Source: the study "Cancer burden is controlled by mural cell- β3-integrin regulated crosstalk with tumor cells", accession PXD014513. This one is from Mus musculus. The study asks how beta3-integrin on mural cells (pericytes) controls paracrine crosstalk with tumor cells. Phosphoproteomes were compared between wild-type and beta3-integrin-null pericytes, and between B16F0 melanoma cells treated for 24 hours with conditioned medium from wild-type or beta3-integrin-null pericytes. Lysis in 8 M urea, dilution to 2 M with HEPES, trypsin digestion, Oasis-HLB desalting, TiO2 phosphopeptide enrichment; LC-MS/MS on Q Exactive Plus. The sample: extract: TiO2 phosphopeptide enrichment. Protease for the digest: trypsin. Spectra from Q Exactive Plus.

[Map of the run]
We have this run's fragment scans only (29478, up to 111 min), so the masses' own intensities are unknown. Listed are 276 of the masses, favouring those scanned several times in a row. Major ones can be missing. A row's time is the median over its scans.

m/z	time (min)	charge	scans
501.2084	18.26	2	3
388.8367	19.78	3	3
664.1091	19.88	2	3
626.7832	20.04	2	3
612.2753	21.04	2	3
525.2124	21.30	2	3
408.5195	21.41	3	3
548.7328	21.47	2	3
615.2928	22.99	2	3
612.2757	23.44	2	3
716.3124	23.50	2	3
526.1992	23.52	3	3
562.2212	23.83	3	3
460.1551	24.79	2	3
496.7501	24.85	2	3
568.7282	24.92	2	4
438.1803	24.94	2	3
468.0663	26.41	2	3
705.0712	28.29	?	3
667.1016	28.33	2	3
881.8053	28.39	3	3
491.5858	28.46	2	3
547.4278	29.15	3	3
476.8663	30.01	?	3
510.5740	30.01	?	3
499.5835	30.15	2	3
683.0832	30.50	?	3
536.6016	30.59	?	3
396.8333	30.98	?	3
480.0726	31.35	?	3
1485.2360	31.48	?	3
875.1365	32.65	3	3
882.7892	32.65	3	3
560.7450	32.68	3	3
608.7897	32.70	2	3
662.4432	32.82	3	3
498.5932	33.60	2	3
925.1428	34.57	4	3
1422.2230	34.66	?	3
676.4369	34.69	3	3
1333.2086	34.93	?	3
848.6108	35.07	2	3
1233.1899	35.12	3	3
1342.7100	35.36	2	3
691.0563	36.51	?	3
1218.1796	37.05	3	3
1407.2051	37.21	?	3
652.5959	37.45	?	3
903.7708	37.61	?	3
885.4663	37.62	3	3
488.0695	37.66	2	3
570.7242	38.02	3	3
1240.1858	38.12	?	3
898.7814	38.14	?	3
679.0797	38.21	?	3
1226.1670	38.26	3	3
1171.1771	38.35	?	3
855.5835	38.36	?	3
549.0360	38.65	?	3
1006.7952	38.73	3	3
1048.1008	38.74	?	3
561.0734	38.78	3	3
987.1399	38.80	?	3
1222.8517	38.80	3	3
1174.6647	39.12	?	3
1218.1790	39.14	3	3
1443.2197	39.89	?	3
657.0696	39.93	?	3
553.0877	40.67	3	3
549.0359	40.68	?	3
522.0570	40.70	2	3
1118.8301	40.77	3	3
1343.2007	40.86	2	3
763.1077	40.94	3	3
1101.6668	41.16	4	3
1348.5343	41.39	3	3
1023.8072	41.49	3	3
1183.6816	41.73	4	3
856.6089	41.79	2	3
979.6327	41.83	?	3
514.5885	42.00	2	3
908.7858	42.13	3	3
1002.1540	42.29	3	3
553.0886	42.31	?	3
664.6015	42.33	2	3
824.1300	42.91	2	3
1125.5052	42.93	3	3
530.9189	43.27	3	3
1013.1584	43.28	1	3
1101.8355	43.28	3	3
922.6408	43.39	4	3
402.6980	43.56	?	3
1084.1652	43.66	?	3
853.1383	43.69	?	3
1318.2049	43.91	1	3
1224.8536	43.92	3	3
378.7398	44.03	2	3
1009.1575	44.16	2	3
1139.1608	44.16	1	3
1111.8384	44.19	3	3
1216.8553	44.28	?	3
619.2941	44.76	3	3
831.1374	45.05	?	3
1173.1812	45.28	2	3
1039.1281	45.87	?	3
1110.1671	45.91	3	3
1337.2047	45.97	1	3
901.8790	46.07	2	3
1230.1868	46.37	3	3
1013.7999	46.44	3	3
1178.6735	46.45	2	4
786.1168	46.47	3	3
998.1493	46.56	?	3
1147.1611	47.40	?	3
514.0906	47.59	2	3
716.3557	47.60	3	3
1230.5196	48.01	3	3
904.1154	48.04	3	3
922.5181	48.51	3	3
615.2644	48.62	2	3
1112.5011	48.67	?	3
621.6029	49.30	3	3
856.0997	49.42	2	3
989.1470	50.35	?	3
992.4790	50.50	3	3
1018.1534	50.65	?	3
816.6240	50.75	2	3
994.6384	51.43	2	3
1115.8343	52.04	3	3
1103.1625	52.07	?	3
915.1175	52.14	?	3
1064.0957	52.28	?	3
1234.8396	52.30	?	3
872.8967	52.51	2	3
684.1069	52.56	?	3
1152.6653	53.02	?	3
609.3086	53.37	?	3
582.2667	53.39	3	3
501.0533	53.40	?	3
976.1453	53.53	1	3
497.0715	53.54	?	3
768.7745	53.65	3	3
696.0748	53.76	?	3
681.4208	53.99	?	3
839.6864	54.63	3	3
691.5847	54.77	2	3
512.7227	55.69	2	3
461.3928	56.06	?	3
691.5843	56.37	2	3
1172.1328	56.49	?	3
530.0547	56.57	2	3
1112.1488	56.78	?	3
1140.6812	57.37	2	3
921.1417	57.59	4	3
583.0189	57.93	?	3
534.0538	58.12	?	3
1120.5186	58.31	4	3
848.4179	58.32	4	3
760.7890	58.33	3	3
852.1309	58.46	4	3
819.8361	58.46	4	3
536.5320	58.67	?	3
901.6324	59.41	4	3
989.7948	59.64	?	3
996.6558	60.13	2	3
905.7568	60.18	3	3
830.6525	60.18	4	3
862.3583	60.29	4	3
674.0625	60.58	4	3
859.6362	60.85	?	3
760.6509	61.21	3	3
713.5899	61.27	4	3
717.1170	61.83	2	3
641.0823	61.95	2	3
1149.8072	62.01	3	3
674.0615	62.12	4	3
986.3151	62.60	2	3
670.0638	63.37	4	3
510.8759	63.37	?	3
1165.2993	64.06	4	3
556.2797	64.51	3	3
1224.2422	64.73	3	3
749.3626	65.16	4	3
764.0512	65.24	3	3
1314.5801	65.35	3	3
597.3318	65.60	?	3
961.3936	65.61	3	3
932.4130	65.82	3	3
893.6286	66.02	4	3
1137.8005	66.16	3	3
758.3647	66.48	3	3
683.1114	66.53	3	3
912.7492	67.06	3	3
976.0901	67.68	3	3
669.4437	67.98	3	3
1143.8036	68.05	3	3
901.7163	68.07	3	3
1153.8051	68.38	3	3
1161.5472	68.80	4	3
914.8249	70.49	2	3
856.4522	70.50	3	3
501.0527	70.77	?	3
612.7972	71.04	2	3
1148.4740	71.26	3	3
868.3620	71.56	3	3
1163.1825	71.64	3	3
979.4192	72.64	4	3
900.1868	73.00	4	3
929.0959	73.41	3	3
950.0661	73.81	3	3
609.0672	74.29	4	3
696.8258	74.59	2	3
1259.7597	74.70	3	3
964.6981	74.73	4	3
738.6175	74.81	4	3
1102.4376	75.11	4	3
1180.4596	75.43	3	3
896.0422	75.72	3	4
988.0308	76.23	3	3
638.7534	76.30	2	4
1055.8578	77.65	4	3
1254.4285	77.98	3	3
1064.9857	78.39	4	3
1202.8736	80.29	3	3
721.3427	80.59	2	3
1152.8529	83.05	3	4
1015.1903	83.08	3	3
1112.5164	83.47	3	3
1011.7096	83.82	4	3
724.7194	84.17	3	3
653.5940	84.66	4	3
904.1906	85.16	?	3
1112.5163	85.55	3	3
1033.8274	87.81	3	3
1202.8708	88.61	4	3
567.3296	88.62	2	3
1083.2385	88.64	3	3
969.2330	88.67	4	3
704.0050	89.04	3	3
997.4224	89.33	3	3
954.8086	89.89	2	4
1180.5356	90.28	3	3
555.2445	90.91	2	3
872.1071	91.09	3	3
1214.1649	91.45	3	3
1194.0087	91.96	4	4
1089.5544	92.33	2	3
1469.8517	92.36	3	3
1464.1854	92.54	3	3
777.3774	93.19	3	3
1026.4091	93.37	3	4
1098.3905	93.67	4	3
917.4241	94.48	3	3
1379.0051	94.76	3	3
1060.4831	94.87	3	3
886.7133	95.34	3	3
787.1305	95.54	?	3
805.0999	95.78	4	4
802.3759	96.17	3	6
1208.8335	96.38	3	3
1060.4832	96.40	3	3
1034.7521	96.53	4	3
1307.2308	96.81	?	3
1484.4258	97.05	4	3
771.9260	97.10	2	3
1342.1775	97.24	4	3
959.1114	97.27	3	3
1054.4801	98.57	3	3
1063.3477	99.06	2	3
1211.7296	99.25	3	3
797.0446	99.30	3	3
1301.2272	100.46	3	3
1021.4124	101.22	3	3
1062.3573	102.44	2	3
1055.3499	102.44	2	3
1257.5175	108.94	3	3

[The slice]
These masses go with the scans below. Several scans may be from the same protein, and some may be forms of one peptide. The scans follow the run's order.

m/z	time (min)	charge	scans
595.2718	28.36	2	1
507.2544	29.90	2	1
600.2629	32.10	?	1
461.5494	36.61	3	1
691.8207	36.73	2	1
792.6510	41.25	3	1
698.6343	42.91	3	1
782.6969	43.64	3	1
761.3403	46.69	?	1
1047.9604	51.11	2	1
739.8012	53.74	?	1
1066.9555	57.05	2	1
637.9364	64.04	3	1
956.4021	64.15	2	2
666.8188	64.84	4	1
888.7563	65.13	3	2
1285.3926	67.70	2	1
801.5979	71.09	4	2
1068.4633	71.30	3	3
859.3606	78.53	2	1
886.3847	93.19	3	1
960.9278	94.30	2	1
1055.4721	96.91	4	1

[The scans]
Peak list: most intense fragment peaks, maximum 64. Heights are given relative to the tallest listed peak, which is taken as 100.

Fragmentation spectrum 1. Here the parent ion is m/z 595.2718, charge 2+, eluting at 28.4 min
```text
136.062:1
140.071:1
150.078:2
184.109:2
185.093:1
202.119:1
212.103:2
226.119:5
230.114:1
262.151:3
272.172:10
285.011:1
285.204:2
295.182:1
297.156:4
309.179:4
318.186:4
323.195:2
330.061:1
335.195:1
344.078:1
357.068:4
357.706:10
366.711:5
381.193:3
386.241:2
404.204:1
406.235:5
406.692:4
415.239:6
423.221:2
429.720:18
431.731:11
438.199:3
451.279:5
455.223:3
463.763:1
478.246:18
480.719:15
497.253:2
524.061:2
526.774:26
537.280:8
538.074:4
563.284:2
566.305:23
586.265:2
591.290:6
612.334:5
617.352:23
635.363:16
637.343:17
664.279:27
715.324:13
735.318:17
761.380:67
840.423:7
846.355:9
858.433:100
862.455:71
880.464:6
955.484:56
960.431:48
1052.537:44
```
Labelled peaks: y(2)+ at 272.17, y(5)+ at 664.28, y(6)+ at 735.32, y(8)+ at 960.43, y(8)++ at 480.72, b(2)+ at 230.11, b(4)+ at 455.22, y(5)-H3PO4+ at 566.31, y(6)-H3PO4+ at 637.34, y(7)-NH3+ at 846.36, y(8)-H3PO4+ at 862.46, y(8)-H3PO4++ at 431.73, b(2)-H2O+ at 212.10, b(4)-NH3+ at 438.20, a(2)+ at 202.12, prec-H2O++ at 586.27, PQA internal at 297.16
Ranking:
- QTPQAPQS[Phospho]PR: 90%
Protein: Nucleoprotein TPR (Tpr, F6ZDS4)

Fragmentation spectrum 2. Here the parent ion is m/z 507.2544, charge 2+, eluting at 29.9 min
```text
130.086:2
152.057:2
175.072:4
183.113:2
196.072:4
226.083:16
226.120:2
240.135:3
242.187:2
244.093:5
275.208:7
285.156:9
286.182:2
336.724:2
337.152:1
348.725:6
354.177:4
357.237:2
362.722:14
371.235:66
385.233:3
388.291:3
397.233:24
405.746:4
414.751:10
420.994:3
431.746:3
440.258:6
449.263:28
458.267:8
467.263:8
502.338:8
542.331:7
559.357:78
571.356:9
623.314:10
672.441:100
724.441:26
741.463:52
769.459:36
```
Labelled peaks: y(2)+ at 275.21, y(3)+ at 388.29, y(4)+ at 502.34, y(5)+ at 559.36, y(6)+ at 672.44, y(6)++ at 336.72, b(2)+ at 175.07, y(1)-NH3+ at 130.09, y(5)-NH3+ at 542.33, y(7)-H3PO4+ at 741.46, y(7)-H3PO4++ at 371.24, y(8)-H3PO4++ at 414.75, b(3)-H3PO4+ at 244.09, prec-H3PO4++ at 458.27, LK internal at 242.19, LGN internal at 285.16
Ranking:
- SSS[Phospho]LGNLKK: 99%
Protein: Liprin-beta-1 (Ppfibp1, Q8C8U0)

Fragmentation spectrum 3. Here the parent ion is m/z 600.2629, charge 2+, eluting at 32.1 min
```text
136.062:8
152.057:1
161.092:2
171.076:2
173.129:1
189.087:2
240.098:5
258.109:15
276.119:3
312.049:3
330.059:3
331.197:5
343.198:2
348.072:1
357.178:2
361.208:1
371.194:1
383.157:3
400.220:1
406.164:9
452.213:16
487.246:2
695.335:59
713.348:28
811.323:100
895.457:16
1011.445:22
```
Labelled peaks: y(3)+ at 331.20, y(7)+ at 811.32, y(7)++ at 406.16, y(9)+ at 1011.45, b(2)+ at 189.09, b(3)+ at 276.12, y(4)-H3PO4+ at 400.22, y(5)-H3PO4+ at 487.25, y(7)-H3PO4+ at 713.35, y(7)-H3PO4++ at 357.18, b(2)-H2O+ at 171.08, b(3)-H2O+ at 258.11, b(4)-H2O+ at 371.19, a(2)+ at 161.09
Ranking:
- TSSLPESS[Phospho]PSK: 90%
- TSSLPES[Phospho]SPSK: 10%
The site of the modification is ambiguous.
Protein: LIM domain and actin-binding protein 1 (Lima1, Q9ERG0)

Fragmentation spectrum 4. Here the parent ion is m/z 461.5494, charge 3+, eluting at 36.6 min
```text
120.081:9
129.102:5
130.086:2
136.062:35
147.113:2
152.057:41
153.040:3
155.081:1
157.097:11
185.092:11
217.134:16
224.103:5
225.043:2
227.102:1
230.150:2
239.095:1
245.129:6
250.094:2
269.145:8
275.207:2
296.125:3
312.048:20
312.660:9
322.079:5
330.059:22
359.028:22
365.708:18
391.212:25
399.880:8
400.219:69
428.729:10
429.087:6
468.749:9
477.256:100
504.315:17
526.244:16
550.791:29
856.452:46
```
Labelled peaks: y(1)+ at 147.11, y(2)+ at 275.21, y(4)+ at 504.32, y(6)++ at 365.71, y(9)++ at 526.24, b(2)+ at 185.09, y(1)-H2O+ at 129.10, y(1)-NH3+ at 130.09, y(7)-H3PO4++ at 400.22, y(8)-H3PO4+ at 856.45, y(8)-H3PO4++ at 428.73, y(9)-H3PO4++ at 477.26, y(10)-H3PO4++ at 550.79, a(2)+ at 157.10, PG internal at 155.08, PF-CO internal at 217.13, PE internal at 227.10, TK internal at 230.15, PF internal at 245.13, PGS[Phospho] internal at 322.08, Imm-F at 120.08
Ranking:
- SPFPGS[Phospho]PEQTKK: 99%
Protein: tRNA (guanine-N(7)-)-methyltransferase non-catalytic subunit WDR4 (Wdr4, Q9EP82)

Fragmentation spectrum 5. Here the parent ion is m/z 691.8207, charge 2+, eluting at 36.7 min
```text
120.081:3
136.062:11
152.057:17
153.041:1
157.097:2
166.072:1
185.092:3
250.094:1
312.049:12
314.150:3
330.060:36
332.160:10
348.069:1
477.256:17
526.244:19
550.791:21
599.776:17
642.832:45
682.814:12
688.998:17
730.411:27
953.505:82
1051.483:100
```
Labelled peaks: y(6)+ at 730.41, y(9)+ at 1051.48, y(9)++ at 526.24, y(10)++ at 599.78, b(2)+ at 185.09, b(3)+ at 332.16, y(9)-H3PO4+ at 953.51, y(9)-H3PO4++ at 477.26, y(10)-H3PO4++ at 550.79, b(3)-H2O+ at 314.15, a(2)+ at 157.10, prec-H3PO4++ at 642.83, prec-H2O++ at 682.81, Imm-F at 120.08
Ranking:
- SPFPGS[Phospho]PEQTKK: 90%
Protein: tRNA (guanine-N(7)-)-methyltransferase non-catalytic subunit WDR4 (Wdr4, Q9EP82)

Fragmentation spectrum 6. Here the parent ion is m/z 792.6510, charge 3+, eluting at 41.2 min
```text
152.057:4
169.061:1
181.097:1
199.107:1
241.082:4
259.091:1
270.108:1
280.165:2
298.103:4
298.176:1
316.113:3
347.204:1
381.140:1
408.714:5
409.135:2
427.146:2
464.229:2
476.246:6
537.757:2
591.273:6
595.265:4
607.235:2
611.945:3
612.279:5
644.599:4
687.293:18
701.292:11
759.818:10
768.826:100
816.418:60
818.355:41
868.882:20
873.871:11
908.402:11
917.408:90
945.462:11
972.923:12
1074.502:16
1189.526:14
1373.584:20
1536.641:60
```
Labelled peaks: y(3)+ at 347.20, y(4)+ at 476.25, y(5)+ at 591.27, y(7)+ at 816.42, y(7)++ at 408.71, y(8)+ at 945.46, y(9)+ at 1074.50, y(9)++ at 537.76, y(10)+ at 1189.53, y(10)++ at 595.27, b(3)+ at 316.11, y(8)-H2O++ at 464.23, y(12)-H3PO4+ at 1373.58, y(12)-H3PO4++ at 687.29, y(13)-H3PO4+ at 1536.64, y(13)-H3PO4++ at 768.83, y(14)-H3PO4++ at 818.36, y(15)-H3PO4++ at 868.88, y(16)-H3PO4++ at 917.41, b(2)-H2O+ at 169.06, b(3)-H2O+ at 298.10, b(4)-H2O+ at 427.15, PT-H2O internal at 181.10, PT internal at 199.11, EE-H2O internal at 241.08, EE internal at 259.09, PTV-H2O internal at 280.17, PTV internal at 298.18
Ranking:
- EGEEPTVYS[Phospho]DDEEPKDETAR: 99%
Protein: Membrane-associated progesterone receptor component 1 (Pgrmc1, O55022)

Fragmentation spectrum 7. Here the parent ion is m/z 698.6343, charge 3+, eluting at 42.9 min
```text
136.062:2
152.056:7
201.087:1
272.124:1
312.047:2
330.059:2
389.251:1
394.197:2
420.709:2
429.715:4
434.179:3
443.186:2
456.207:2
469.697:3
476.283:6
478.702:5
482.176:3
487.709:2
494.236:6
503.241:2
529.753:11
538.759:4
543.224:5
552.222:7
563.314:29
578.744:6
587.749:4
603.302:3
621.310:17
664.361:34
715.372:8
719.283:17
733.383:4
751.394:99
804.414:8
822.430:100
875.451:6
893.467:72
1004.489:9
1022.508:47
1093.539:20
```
Labelled peaks: y(3)+ at 389.25, y(4)+ at 476.28, y(5)+ at 563.31, y(6)+ at 664.36, y(7)+ at 751.39, y(8)+ at 822.43, y(9)+ at 893.47, y(10)+ at 1022.51, y(11)+ at 1093.54, b(4)+ at 482.18, y(7)-H2O+ at 733.38, y(8)-H2O+ at 804.41, y(9)-H2O+ at 875.45, y(10)-NH3++ at 503.24, y(11)-NH3++ at 538.76, b(7)-H3PO4+ at 719.28, b(10)-H3PO4++ at 487.71, b(12)-H3PO4++ at 587.75, AE internal at 201.09, AEA internal at 272.12, PSAEA internal at 456.21
Ranking:
- GTS[Phospho]RPGT[Phospho]PSAEAASTSSTLR: 55%
- GT[Phospho]SRPGT[Phospho]PSAEAASTSSTLR: 40%
The site of the modification is ambiguous.
Protein: General transcription factor IIF subunit 1 (Gtf2f1, Q3THK3)

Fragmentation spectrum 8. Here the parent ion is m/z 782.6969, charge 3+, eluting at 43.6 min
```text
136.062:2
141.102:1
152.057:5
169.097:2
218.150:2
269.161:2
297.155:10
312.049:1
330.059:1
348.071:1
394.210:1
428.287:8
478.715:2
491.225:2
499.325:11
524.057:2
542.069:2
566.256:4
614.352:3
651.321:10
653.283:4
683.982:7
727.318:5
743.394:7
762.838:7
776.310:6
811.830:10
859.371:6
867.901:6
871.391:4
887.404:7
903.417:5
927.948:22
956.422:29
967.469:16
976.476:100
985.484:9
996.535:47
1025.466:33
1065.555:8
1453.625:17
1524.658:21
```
Labelled peaks: y(2)+ at 218.15, y(4)+ at 428.29, y(5)+ at 499.33, y(6)+ at 614.35, y(7)+ at 743.39, y(10)+ at 996.54, y(17)++ at 871.39, y(20)++ at 1025.47, y(20)+++ at 683.98, b(2)+ at 169.10, b(3)+ at 297.16, b(4)+ at 394.21, y(11)-H3PO4+ at 1065.56, y(19)-H3PO4++ at 927.95, y(20)-H3PO4++ at 976.48, a(2)+ at 141.10, a(3)+ at 269.16, PPNAGE internal at 566.26
Ranking:
- PAQPPNAGESPHS[Phospho]PGVEDAPIAK: 75%
- PAQPPNAGES[Phospho]PHSPGVEDAPIAK: 20%
The site of the modification is ambiguous.
Protein: LIM domain and actin-binding protein 1 (Lima1, Q9ERG0)

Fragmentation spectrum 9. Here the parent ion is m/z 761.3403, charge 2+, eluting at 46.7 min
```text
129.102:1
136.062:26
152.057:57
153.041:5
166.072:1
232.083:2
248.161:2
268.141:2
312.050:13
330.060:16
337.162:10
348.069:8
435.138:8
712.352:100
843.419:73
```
Labelled peaks: y(2)+ at 248.16, y(8)+ at 843.42, b(2)+ at 268.14, b(3)+ at 435.14, y(1)-H2O+ at 129.10, b(3)-H3PO4+ at 337.16, prec-H3PO4++ at 712.35
Ranking:
- [Gln->pyro-Glu]-QRS[Phospho]PFPGSPEQTK: 90%
Protein: tRNA (guanine-N(7)-)-methyltransferase non-catalytic subunit WDR4 (Wdr4, Q9EP82)

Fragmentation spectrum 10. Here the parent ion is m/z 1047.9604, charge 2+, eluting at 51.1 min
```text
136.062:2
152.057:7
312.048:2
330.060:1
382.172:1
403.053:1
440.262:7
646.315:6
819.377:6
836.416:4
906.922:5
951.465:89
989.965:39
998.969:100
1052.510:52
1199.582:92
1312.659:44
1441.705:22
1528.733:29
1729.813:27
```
Labelled peaks: y(5)+ at 646.32, y(8)+ at 951.47, y(9)+ at 1052.51, y(10)+ at 1199.58, y(11)+ at 1312.66, y(12)+ at 1441.71, y(13)+ at 1528.73, y(15)+ at 1729.81, y(16)-H2O++ at 906.92, b(4)-H3PO4+ at 382.17, prec-H3PO4++ at 998.97
Ranking:
- S[Phospho]PTNSSEIFTPAHEENVR: 70%
- SPT[Phospho]NSSEIFTPAHEENVR: 25%
The site of the modification is ambiguous.
Protein: Mapk-regulated corepressor-interacting protein 1 (Mcrip1, Q3UGS4)

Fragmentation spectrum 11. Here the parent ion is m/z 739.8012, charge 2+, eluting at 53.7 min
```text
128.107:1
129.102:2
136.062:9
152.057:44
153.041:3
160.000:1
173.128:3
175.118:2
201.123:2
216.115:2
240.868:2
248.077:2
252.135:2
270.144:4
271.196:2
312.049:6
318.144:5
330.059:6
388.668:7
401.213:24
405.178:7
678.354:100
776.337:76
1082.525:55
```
Labelled peaks: y(1)+ at 175.12, y(3)+ at 401.21, y(6)+ at 776.34, y(6)++ at 388.67, b(2)+ at 201.12, y(6)-H3PO4+ at 678.35, b(3)-H3PO4+ at 270.14, a(2)+ at 173.13
Ranking:
- VTS[Phospho]FSTPPT[Phospho]PER: 80%
Protein: Uncharacterized protein KIAA0930 homolog (Q3UE31), if the peptide is right

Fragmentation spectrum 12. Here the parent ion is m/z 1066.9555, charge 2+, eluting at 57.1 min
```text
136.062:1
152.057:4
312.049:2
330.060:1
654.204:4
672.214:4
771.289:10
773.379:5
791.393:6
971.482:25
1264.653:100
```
Labelled peaks: y(8)+ at 773.38, y(10)+ at 971.48, y(13)+ at 1264.65, b(7)-H3PO4+ at 672.21, b(8)-H3PO4+ at 771.29
Ranking:
- AADS[Phospho]DDDVPPVPTPSDGGVNK: 60%
Protein: Target of EGR1 protein 1 (Toe1, Q9D2E2), if the peptide is right

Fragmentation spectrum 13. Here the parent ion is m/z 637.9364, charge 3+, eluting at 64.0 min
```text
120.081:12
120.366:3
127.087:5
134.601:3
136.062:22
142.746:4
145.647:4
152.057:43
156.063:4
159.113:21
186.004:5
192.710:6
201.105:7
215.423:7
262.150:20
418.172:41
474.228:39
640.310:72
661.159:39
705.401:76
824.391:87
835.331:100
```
Labelled peaks: y(2)+ at 262.15, y(4)+ at 474.23, y(7)+ at 835.33, y(7)++ at 418.17, y(6)-H3PO4+ at 640.31, y(8)-H3PO4+ at 824.39, Imm-F at 120.08
Ranking:
- GSQGTSPFPMSPPS[Phospho]PDSR: 90%
Protein: Liprin-beta-1 (Ppfibp1, Q8C8U0)

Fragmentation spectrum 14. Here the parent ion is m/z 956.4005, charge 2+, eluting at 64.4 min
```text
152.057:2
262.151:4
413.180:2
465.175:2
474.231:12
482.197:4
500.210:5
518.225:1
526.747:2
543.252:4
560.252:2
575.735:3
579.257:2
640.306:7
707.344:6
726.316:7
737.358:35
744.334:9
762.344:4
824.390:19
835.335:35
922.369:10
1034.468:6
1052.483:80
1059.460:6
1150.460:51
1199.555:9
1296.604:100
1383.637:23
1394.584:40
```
The same neutral mass as scan 13, at another charge and at about the same time. The peaks in common include that scan's y(2)+, y(4)+ and y(7)+.
Labelled peaks: y(2)+ at 262.15, y(4)+ at 474.23, y(7)+ at 835.34, y(8)+ at 922.37, y(10)+ at 1150.46, y(10)++ at 575.74, y(12)+ at 1394.58, b(6)+ at 518.23, b(8)+ at 762.34, y(5)-H3PO4+ at 543.25, y(6)-H3PO4+ at 640.31, y(7)-H3PO4+ at 737.36, y(8)-H3PO4+ at 824.39, y(10)-H3PO4+ at 1052.48, y(10)-H3PO4++ at 526.75, y(11)-H3PO4+ at 1199.56, y(12)-H3PO4+ at 1296.60, y(13)-H3PO4+ at 1383.64, b(5)-H2O+ at 413.18, b(6)-H2O+ at 500.21, b(8)-H2O+ at 744.33, b(11)-H2O+ at 1059.46, PFPMS internal at 560.25
Ranking:
- GSQGTSPFPMSPPS[Phospho]PDSR: 99%
Protein: Liprin-beta-1 (Ppfibp1, Q8C8U0)

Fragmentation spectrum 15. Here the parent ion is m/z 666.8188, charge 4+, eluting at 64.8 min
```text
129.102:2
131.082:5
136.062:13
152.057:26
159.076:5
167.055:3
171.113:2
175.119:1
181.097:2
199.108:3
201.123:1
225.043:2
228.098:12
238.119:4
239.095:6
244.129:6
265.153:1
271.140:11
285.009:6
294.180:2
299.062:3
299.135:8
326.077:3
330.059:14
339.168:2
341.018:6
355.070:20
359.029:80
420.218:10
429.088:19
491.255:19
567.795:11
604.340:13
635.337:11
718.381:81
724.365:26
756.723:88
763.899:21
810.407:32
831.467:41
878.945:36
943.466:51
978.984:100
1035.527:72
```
Labelled peaks: y(1)+ at 175.12, y(4)+ at 420.22, y(5)+ at 491.26, y(6)+ at 604.34, y(7)+ at 718.38, y(8)+ at 831.47, y(12)++ at 635.34, y(14)++ at 763.90, y(16)++ at 878.95, y(17)++ at 943.47, y(18)++ at 978.98, y(19)++ at 1035.53, y(20)+++ at 724.37, y(21)+++ at 756.72, b(2)+ at 159.08, b(3)+ at 326.08, b(3)-H3PO4+ at 228.10, b(4)-H3PO4+ at 299.14, b(9)-H3PO4+ at 810.41, a(2)+ at 131.08, PT-CO internal at 171.11, PT-H2O internal at 181.10, PT internal at 199.11
Ranking:
- SAS[Phospho]APTLAETEKETAEHLNLAGTSR: 95%
Protein: a variant or close relative of Liprin-beta-1 (Ppfibp1, Q8C8U0)

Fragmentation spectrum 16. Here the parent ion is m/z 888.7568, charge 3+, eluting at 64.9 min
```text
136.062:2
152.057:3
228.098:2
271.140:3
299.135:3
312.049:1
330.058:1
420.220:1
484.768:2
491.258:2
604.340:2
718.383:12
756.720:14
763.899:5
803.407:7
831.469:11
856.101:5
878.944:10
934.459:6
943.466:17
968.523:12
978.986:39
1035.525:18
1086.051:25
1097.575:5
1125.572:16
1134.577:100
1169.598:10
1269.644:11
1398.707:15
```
The same neutral mass as scan 15, in a different charge state and at about the same time. The peaks in common include scan 15's y(6)+, y(7)+, y(8)+, y(14)++, y(16)++, y(17)++, y(18)++ and y(19)++.
Labelled peaks: y(4)+ at 420.22, y(5)+ at 491.26, y(6)+ at 604.34, y(7)+ at 718.38, y(8)+ at 831.47, y(9)+ at 968.52, y(9)++ at 484.77, y(10)+ at 1097.58, y(12)+ at 1269.64, y(13)+ at 1398.71, y(14)++ at 763.90, y(16)++ at 878.94, y(17)++ at 943.47, y(18)++ at 978.99, y(19)++ at 1035.53, y(20)++ at 1086.05, y(21)++ at 1134.58, y(17)-H2O++ at 934.46, y(21)-H2O++ at 1125.57, b(3)-H3PO4+ at 228.10, b(4)-H3PO4+ at 299.14, prec-H3PO4+++ at 856.10
Ranking:
- SAS[Phospho]APTLAETEKETAEHLNLAGTSR: 60%
- S[Phospho]ASAPTLAETEKETAEHLNLAGTSR: 35%
The site of the modification is ambiguous.
Protein: a variant or close relative of Liprin-beta-1 (Ppfibp1, Q8C8U0)

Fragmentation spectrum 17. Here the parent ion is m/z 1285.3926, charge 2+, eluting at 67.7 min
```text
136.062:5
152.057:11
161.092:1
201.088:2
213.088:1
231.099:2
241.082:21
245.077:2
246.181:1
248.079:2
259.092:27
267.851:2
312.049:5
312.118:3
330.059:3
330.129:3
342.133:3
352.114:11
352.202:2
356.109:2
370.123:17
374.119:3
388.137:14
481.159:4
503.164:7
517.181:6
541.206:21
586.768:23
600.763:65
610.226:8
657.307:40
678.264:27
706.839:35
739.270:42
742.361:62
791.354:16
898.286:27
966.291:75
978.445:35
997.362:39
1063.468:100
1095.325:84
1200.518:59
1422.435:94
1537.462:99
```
Labelled peaks: y(2)+ at 161.09, b(4)+ at 541.21, b(7)+ at 966.29, b(8)+ at 1095.33, b(5)-H3PO4+ at 610.23, b(6)-H3PO4+ at 739.27, b(8)-H3PO4+ at 997.36, b(11)-H3PO4+ at 1422.44, b(12)-H3PO4+ at 1537.46, b(14)-H3PO4++ at 898.29, EA internal at 201.09, EE-CO internal at 231.10, EE-H2O internal at 241.08, ED internal at 245.08, EE internal at 259.09, EEA-H2O internal at 312.12, EEA internal at 330.13, EED-H2O internal at 356.11, EEE-H2O internal at 370.12, EED internal at 374.12, EEE internal at 388.14, EEDE internal at 503.16, EEEE internal at 517.18
Ranking:
- [Gln->pyro-Glu]-QYHES[Phospho]EEES[Phospho]EEDEEEEEEAA: 90%
Protein: Probable RNA-binding protein EIF1AD (Eif1ad, Q3THJ3)

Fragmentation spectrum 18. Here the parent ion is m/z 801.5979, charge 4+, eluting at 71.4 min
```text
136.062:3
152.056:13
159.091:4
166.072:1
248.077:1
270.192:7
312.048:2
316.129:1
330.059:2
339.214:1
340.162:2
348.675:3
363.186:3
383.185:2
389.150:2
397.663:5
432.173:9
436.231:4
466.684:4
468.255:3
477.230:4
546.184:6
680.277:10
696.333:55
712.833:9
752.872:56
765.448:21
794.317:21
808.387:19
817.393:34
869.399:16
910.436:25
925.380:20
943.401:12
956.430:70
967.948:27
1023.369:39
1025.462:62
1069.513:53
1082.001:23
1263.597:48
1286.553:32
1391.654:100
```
Labelled peaks: y(3)+ at 363.19, y(4)+ at 477.23, y(8)+ at 869.40, y(9)+ at 956.43, y(10)+ at 1069.51, y(12)+ at 1263.60, y(14)+ at 1391.65, y(14)++ at 696.33, y(15)++ at 752.87, y(16)++ at 817.39, y(17)++ at 910.44, y(18)++ at 967.95, y(19)++ at 1025.46, y(20)++ at 1082.00, b(2)+ at 270.19, b(5)+ at 680.28, b(6)+ at 794.32, b(6)++ at 397.66, y(16)-H2O++ at 808.39, b(3)-H3PO4+ at 339.21, b(4)-H3PO4+ at 468.26, b(6)-H3PO4++ at 348.68, b(6)-NH3++ at 389.15, b(8)-H3PO4+ at 943.40, b(8)-H2O+ at 1023.37, b(11)-H3PO4+ at 1286.55, WE internal at 316.13, DDWE internal at 546.18, Imm-W at 159.09
Ranking:
- RLS[Phospho]ENNC[Carbamidomethyl]SLDDWEIGAGHLSSSAFNSEK: 99%
Protein: LIM domain and actin-binding protein 1 (Lima1, Q9ERG0)

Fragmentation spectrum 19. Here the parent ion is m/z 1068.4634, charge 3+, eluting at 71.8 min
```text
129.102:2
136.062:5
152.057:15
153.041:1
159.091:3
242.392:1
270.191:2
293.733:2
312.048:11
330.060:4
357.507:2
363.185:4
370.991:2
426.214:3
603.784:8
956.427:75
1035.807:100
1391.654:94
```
Labelled peaks: y(3)+ at 363.19, y(9)+ at 956.43, y(11)++ at 603.78, y(14)+ at 1391.65, b(2)+ at 270.19, y(1)-H2O+ at 129.10, prec-H3PO4+++ at 1035.81, Imm-W at 159.09
Ranking:
- RLS[Phospho]ENNC[Carbamidomethyl]SLDDWEIGAGHLSSSAFNSEK: 35%
- RLSENNC[Carbamidomethyl]S[Phospho]LDDWEIGAGHLSSSAFNSEK: 25%
The site of the modification is ambiguous.
Protein: LIM domain and actin-binding protein 1 (Lima1, Q9ERG0), if the peptide is right

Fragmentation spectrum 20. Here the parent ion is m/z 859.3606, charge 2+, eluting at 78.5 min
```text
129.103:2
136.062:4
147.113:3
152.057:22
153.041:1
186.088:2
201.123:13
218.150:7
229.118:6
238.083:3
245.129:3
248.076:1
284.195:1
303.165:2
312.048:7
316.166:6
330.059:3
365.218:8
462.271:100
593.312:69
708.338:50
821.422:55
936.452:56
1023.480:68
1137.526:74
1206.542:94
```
Labelled peaks: y(1)+ at 147.11, y(2)+ at 218.15, y(3)+ at 365.22, y(4)+ at 462.27, y(5)+ at 593.31, y(6)+ at 708.34, y(7)+ at 821.42, y(8)+ at 936.45, y(9)+ at 1023.48, y(10)+ at 1137.53, b(2)+ at 229.12, y(1)-H2O+ at 129.10, y(11)-H3PO4+ at 1206.54, a(2)+ at 201.12, GQ internal at 186.09, PF internal at 245.13, PFA internal at 316.17
Ranking:
- DLGQS[Phospho]NSDLDMPFAK: 99%
Protein: Liprin-beta-1 (Ppfibp1, Q8C8U0)

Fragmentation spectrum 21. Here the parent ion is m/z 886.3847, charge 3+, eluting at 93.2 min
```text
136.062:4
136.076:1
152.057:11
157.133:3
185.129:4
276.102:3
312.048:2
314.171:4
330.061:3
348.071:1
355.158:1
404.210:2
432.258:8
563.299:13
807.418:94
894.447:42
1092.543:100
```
Labelled peaks: y(4)+ at 432.26, y(5)+ at 563.30, y(7)+ at 807.42, y(7)++ at 404.21, y(8)+ at 894.45, y(10)+ at 1092.54, b(2)+ at 185.13, b(3)+ at 314.17, a(2)+ at 157.13, MGS internal at 276.10, Imm-Y at 136.08
Ranking:
- ALEYSNGIFDC[Carbamidomethyl]QS[Phospho]PTSPFMGSLR: 70%
- ALEYS[Phospho]NGIFDC[Carbamidomethyl]QSPTSPFMGSLR: 15%
The site of the modification is ambiguous.
Protein: Liprin-beta-1 (Ppfibp1, Q8C8U0)

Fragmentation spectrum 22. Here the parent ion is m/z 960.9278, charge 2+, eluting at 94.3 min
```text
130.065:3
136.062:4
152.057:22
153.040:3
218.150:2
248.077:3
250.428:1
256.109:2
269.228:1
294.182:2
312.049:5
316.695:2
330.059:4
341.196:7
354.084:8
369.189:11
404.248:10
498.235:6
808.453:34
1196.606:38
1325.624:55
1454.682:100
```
Labelled peaks: y(2)+ at 218.15, y(4)+ at 404.25, y(8)+ at 808.45, y(11)+ at 1196.61, y(12)+ at 1325.62, y(13)+ at 1454.68, b(2)+ at 354.08, b(2)-H3PO4+ at 256.11, b(3)-H3PO4+ at 369.19, b(4)-H3PO4+ at 498.24
Ranking:
- S[Phospho]WIEEQEMGSFLSVAK: 90%
Protein: Cytosol aminopeptidase (Lap3, Q9CPY7)

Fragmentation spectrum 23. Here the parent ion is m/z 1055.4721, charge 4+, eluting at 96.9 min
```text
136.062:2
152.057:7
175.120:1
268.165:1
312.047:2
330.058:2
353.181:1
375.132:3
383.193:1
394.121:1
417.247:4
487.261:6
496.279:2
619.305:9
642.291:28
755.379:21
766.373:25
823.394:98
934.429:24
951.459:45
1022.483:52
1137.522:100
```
Labelled peaks: y(1)+ at 175.12, y(3)+ at 417.25, y(5)+ at 619.31, y(6)+ at 766.37, y(7)+ at 823.39, y(8)+ at 951.46, y(9)+ at 1022.48, y(10)+ at 1137.52, b(3)+ at 375.13, b(6)+ at 642.29, b(7)+ at 755.38, y(8)-NH3+ at 934.43, PAV internal at 268.17, DPAV internal at 383.19
Ranking:
- MQDPAVLAQGQDSEC[Carbamidomethyl]EGLFHSSSIS[Phospho]TLLDAQGFSDLER: 15%
- MQDPAVLAQGQDS[Phospho]EC[Carbamidomethyl]EGLFHSSSISTLLDAQGFSDLER: 15%
- MQDPAVLAQGQDSEC[Carbamidomethyl]EGLFHSSS[Phospho]ISTLLDAQGFSDLER: 15%
- MQDPAVLAQGQDSEC[Carbamidomethyl]EGLFHS[Phospho]SSISTLLDAQGFSDLER: 15%
The site of the modification is ambiguous.
Protein: Liprin-beta-1 (Ppfibp1, Q8C8U0), if the peptide is right

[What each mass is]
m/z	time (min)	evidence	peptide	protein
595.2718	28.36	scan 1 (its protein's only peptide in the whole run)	QTPQAPQS[Phospho]PR	Tpr (rests on one peptide)
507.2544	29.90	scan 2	SSS[Phospho]LGNLKK	Ppfibp1
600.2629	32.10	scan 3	TSSLPESS[Phospho]PSK (site uncertain)	Lima1
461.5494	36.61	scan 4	SPFPGS[Phospho]PEQTKK	Wdr4
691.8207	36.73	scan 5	SPFPGS[Phospho]PEQTKK	Wdr4
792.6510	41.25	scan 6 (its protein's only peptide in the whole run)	EGEEPTVYS[Phospho]DDEEPKDETAR	Pgrmc1 (rests on one peptide)
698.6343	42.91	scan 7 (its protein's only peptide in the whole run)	GTS[Phospho]RPGT[Phospho]PSAEAASTSSTLR (site uncertain)	Gtf2f1 (rests on one peptide)
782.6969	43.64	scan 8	PAQPPNAGESPHS[Phospho]PGVEDAPIAK (site uncertain)	Lima1
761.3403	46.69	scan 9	[Gln->pyro-Glu]-QRS[Phospho]PFPGSPEQTK	Wdr4
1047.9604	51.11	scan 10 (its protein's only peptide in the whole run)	S[Phospho]PTNSSEIFTPAHEENVR (site uncertain)	Mcrip1 (rests on one peptide)
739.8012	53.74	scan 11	VTS[Phospho]FSTPPT[Phospho]PER (uncertain)	Uncharacterized protein KIAA0930 homolog (Q3UE31), if the peptide is right
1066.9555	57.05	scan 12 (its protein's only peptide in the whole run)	AADS[Phospho]DDDVPPVPTPSDGGVNK (uncertain)	Toe1, if the peptide is right (rests on one peptide)
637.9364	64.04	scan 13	GSQGTSPFPMSPPS[Phospho]PDSR	Ppfibp1
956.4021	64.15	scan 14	GSQGTSPFPMSPPS[Phospho]PDSR	Ppfibp1
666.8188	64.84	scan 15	SAS[Phospho]APTLAETEKETAEHLNLAGTSR	a variant or close relative of Ppfibp1
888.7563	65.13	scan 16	SAS[Phospho]APTLAETEKETAEHLNLAGTSR (site uncertain)	a variant or close relative of Ppfibp1
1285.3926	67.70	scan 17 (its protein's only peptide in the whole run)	[Gln->pyro-Glu]-QYHES[Phospho]EEES[Phospho]EEDEEEEEEAA	Eif1ad (rests on one peptide)
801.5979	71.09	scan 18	RLS[Phospho]ENNC[Carbamidomethyl]SLDDWEIGAGHLSSSAFNSEK	Lima1
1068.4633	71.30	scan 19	RLS[Phospho]ENNC[Carbamidomethyl]SLDDWEIGAGHLSSSAFNSEK (only a guess)	Lima1, if the peptide is right
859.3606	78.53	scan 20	DLGQS[Phospho]NSDLDMPFAK	Ppfibp1
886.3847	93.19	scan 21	ALEYSNGIFDC[Carbamidomethyl]QS[Phospho]PTSPFMGSLR (site uncertain)	Ppfibp1
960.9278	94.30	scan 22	S[Phospho]WIEEQEMGSFLSVAK	Lap3
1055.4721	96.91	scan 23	MQDPAVLAQGQDSEC[Carbamidomethyl]EGLFHSSSIS[Phospho]TLLDAQGFSDLER (only a guess)	Ppfibp1, if the peptide is right

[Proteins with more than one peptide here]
- Scans 2, 13, 14, 15, 16, 20 and 21: 5 peptides of Liprin-beta-1 (Ppfibp1, Q8C8U0) or of its close relatives. Scan 23 may belong here too.
- Scans 3, 8 and 18: 3 peptides of LIM domain and actin-binding protein 1 (Lima1, Q9ERG0). These scans cover residues 223-250, 365-375 and 476-498 of its 753 residues. Scan 19 may belong here too.
- Scans 4, 5 and 9: 2 peptides of tRNA (guanine-N(7)-)-methyltransferase non-catalytic subunit WDR4 (Wdr4, Q9EP82). These scans cover residues 390-403 of its 413 residues.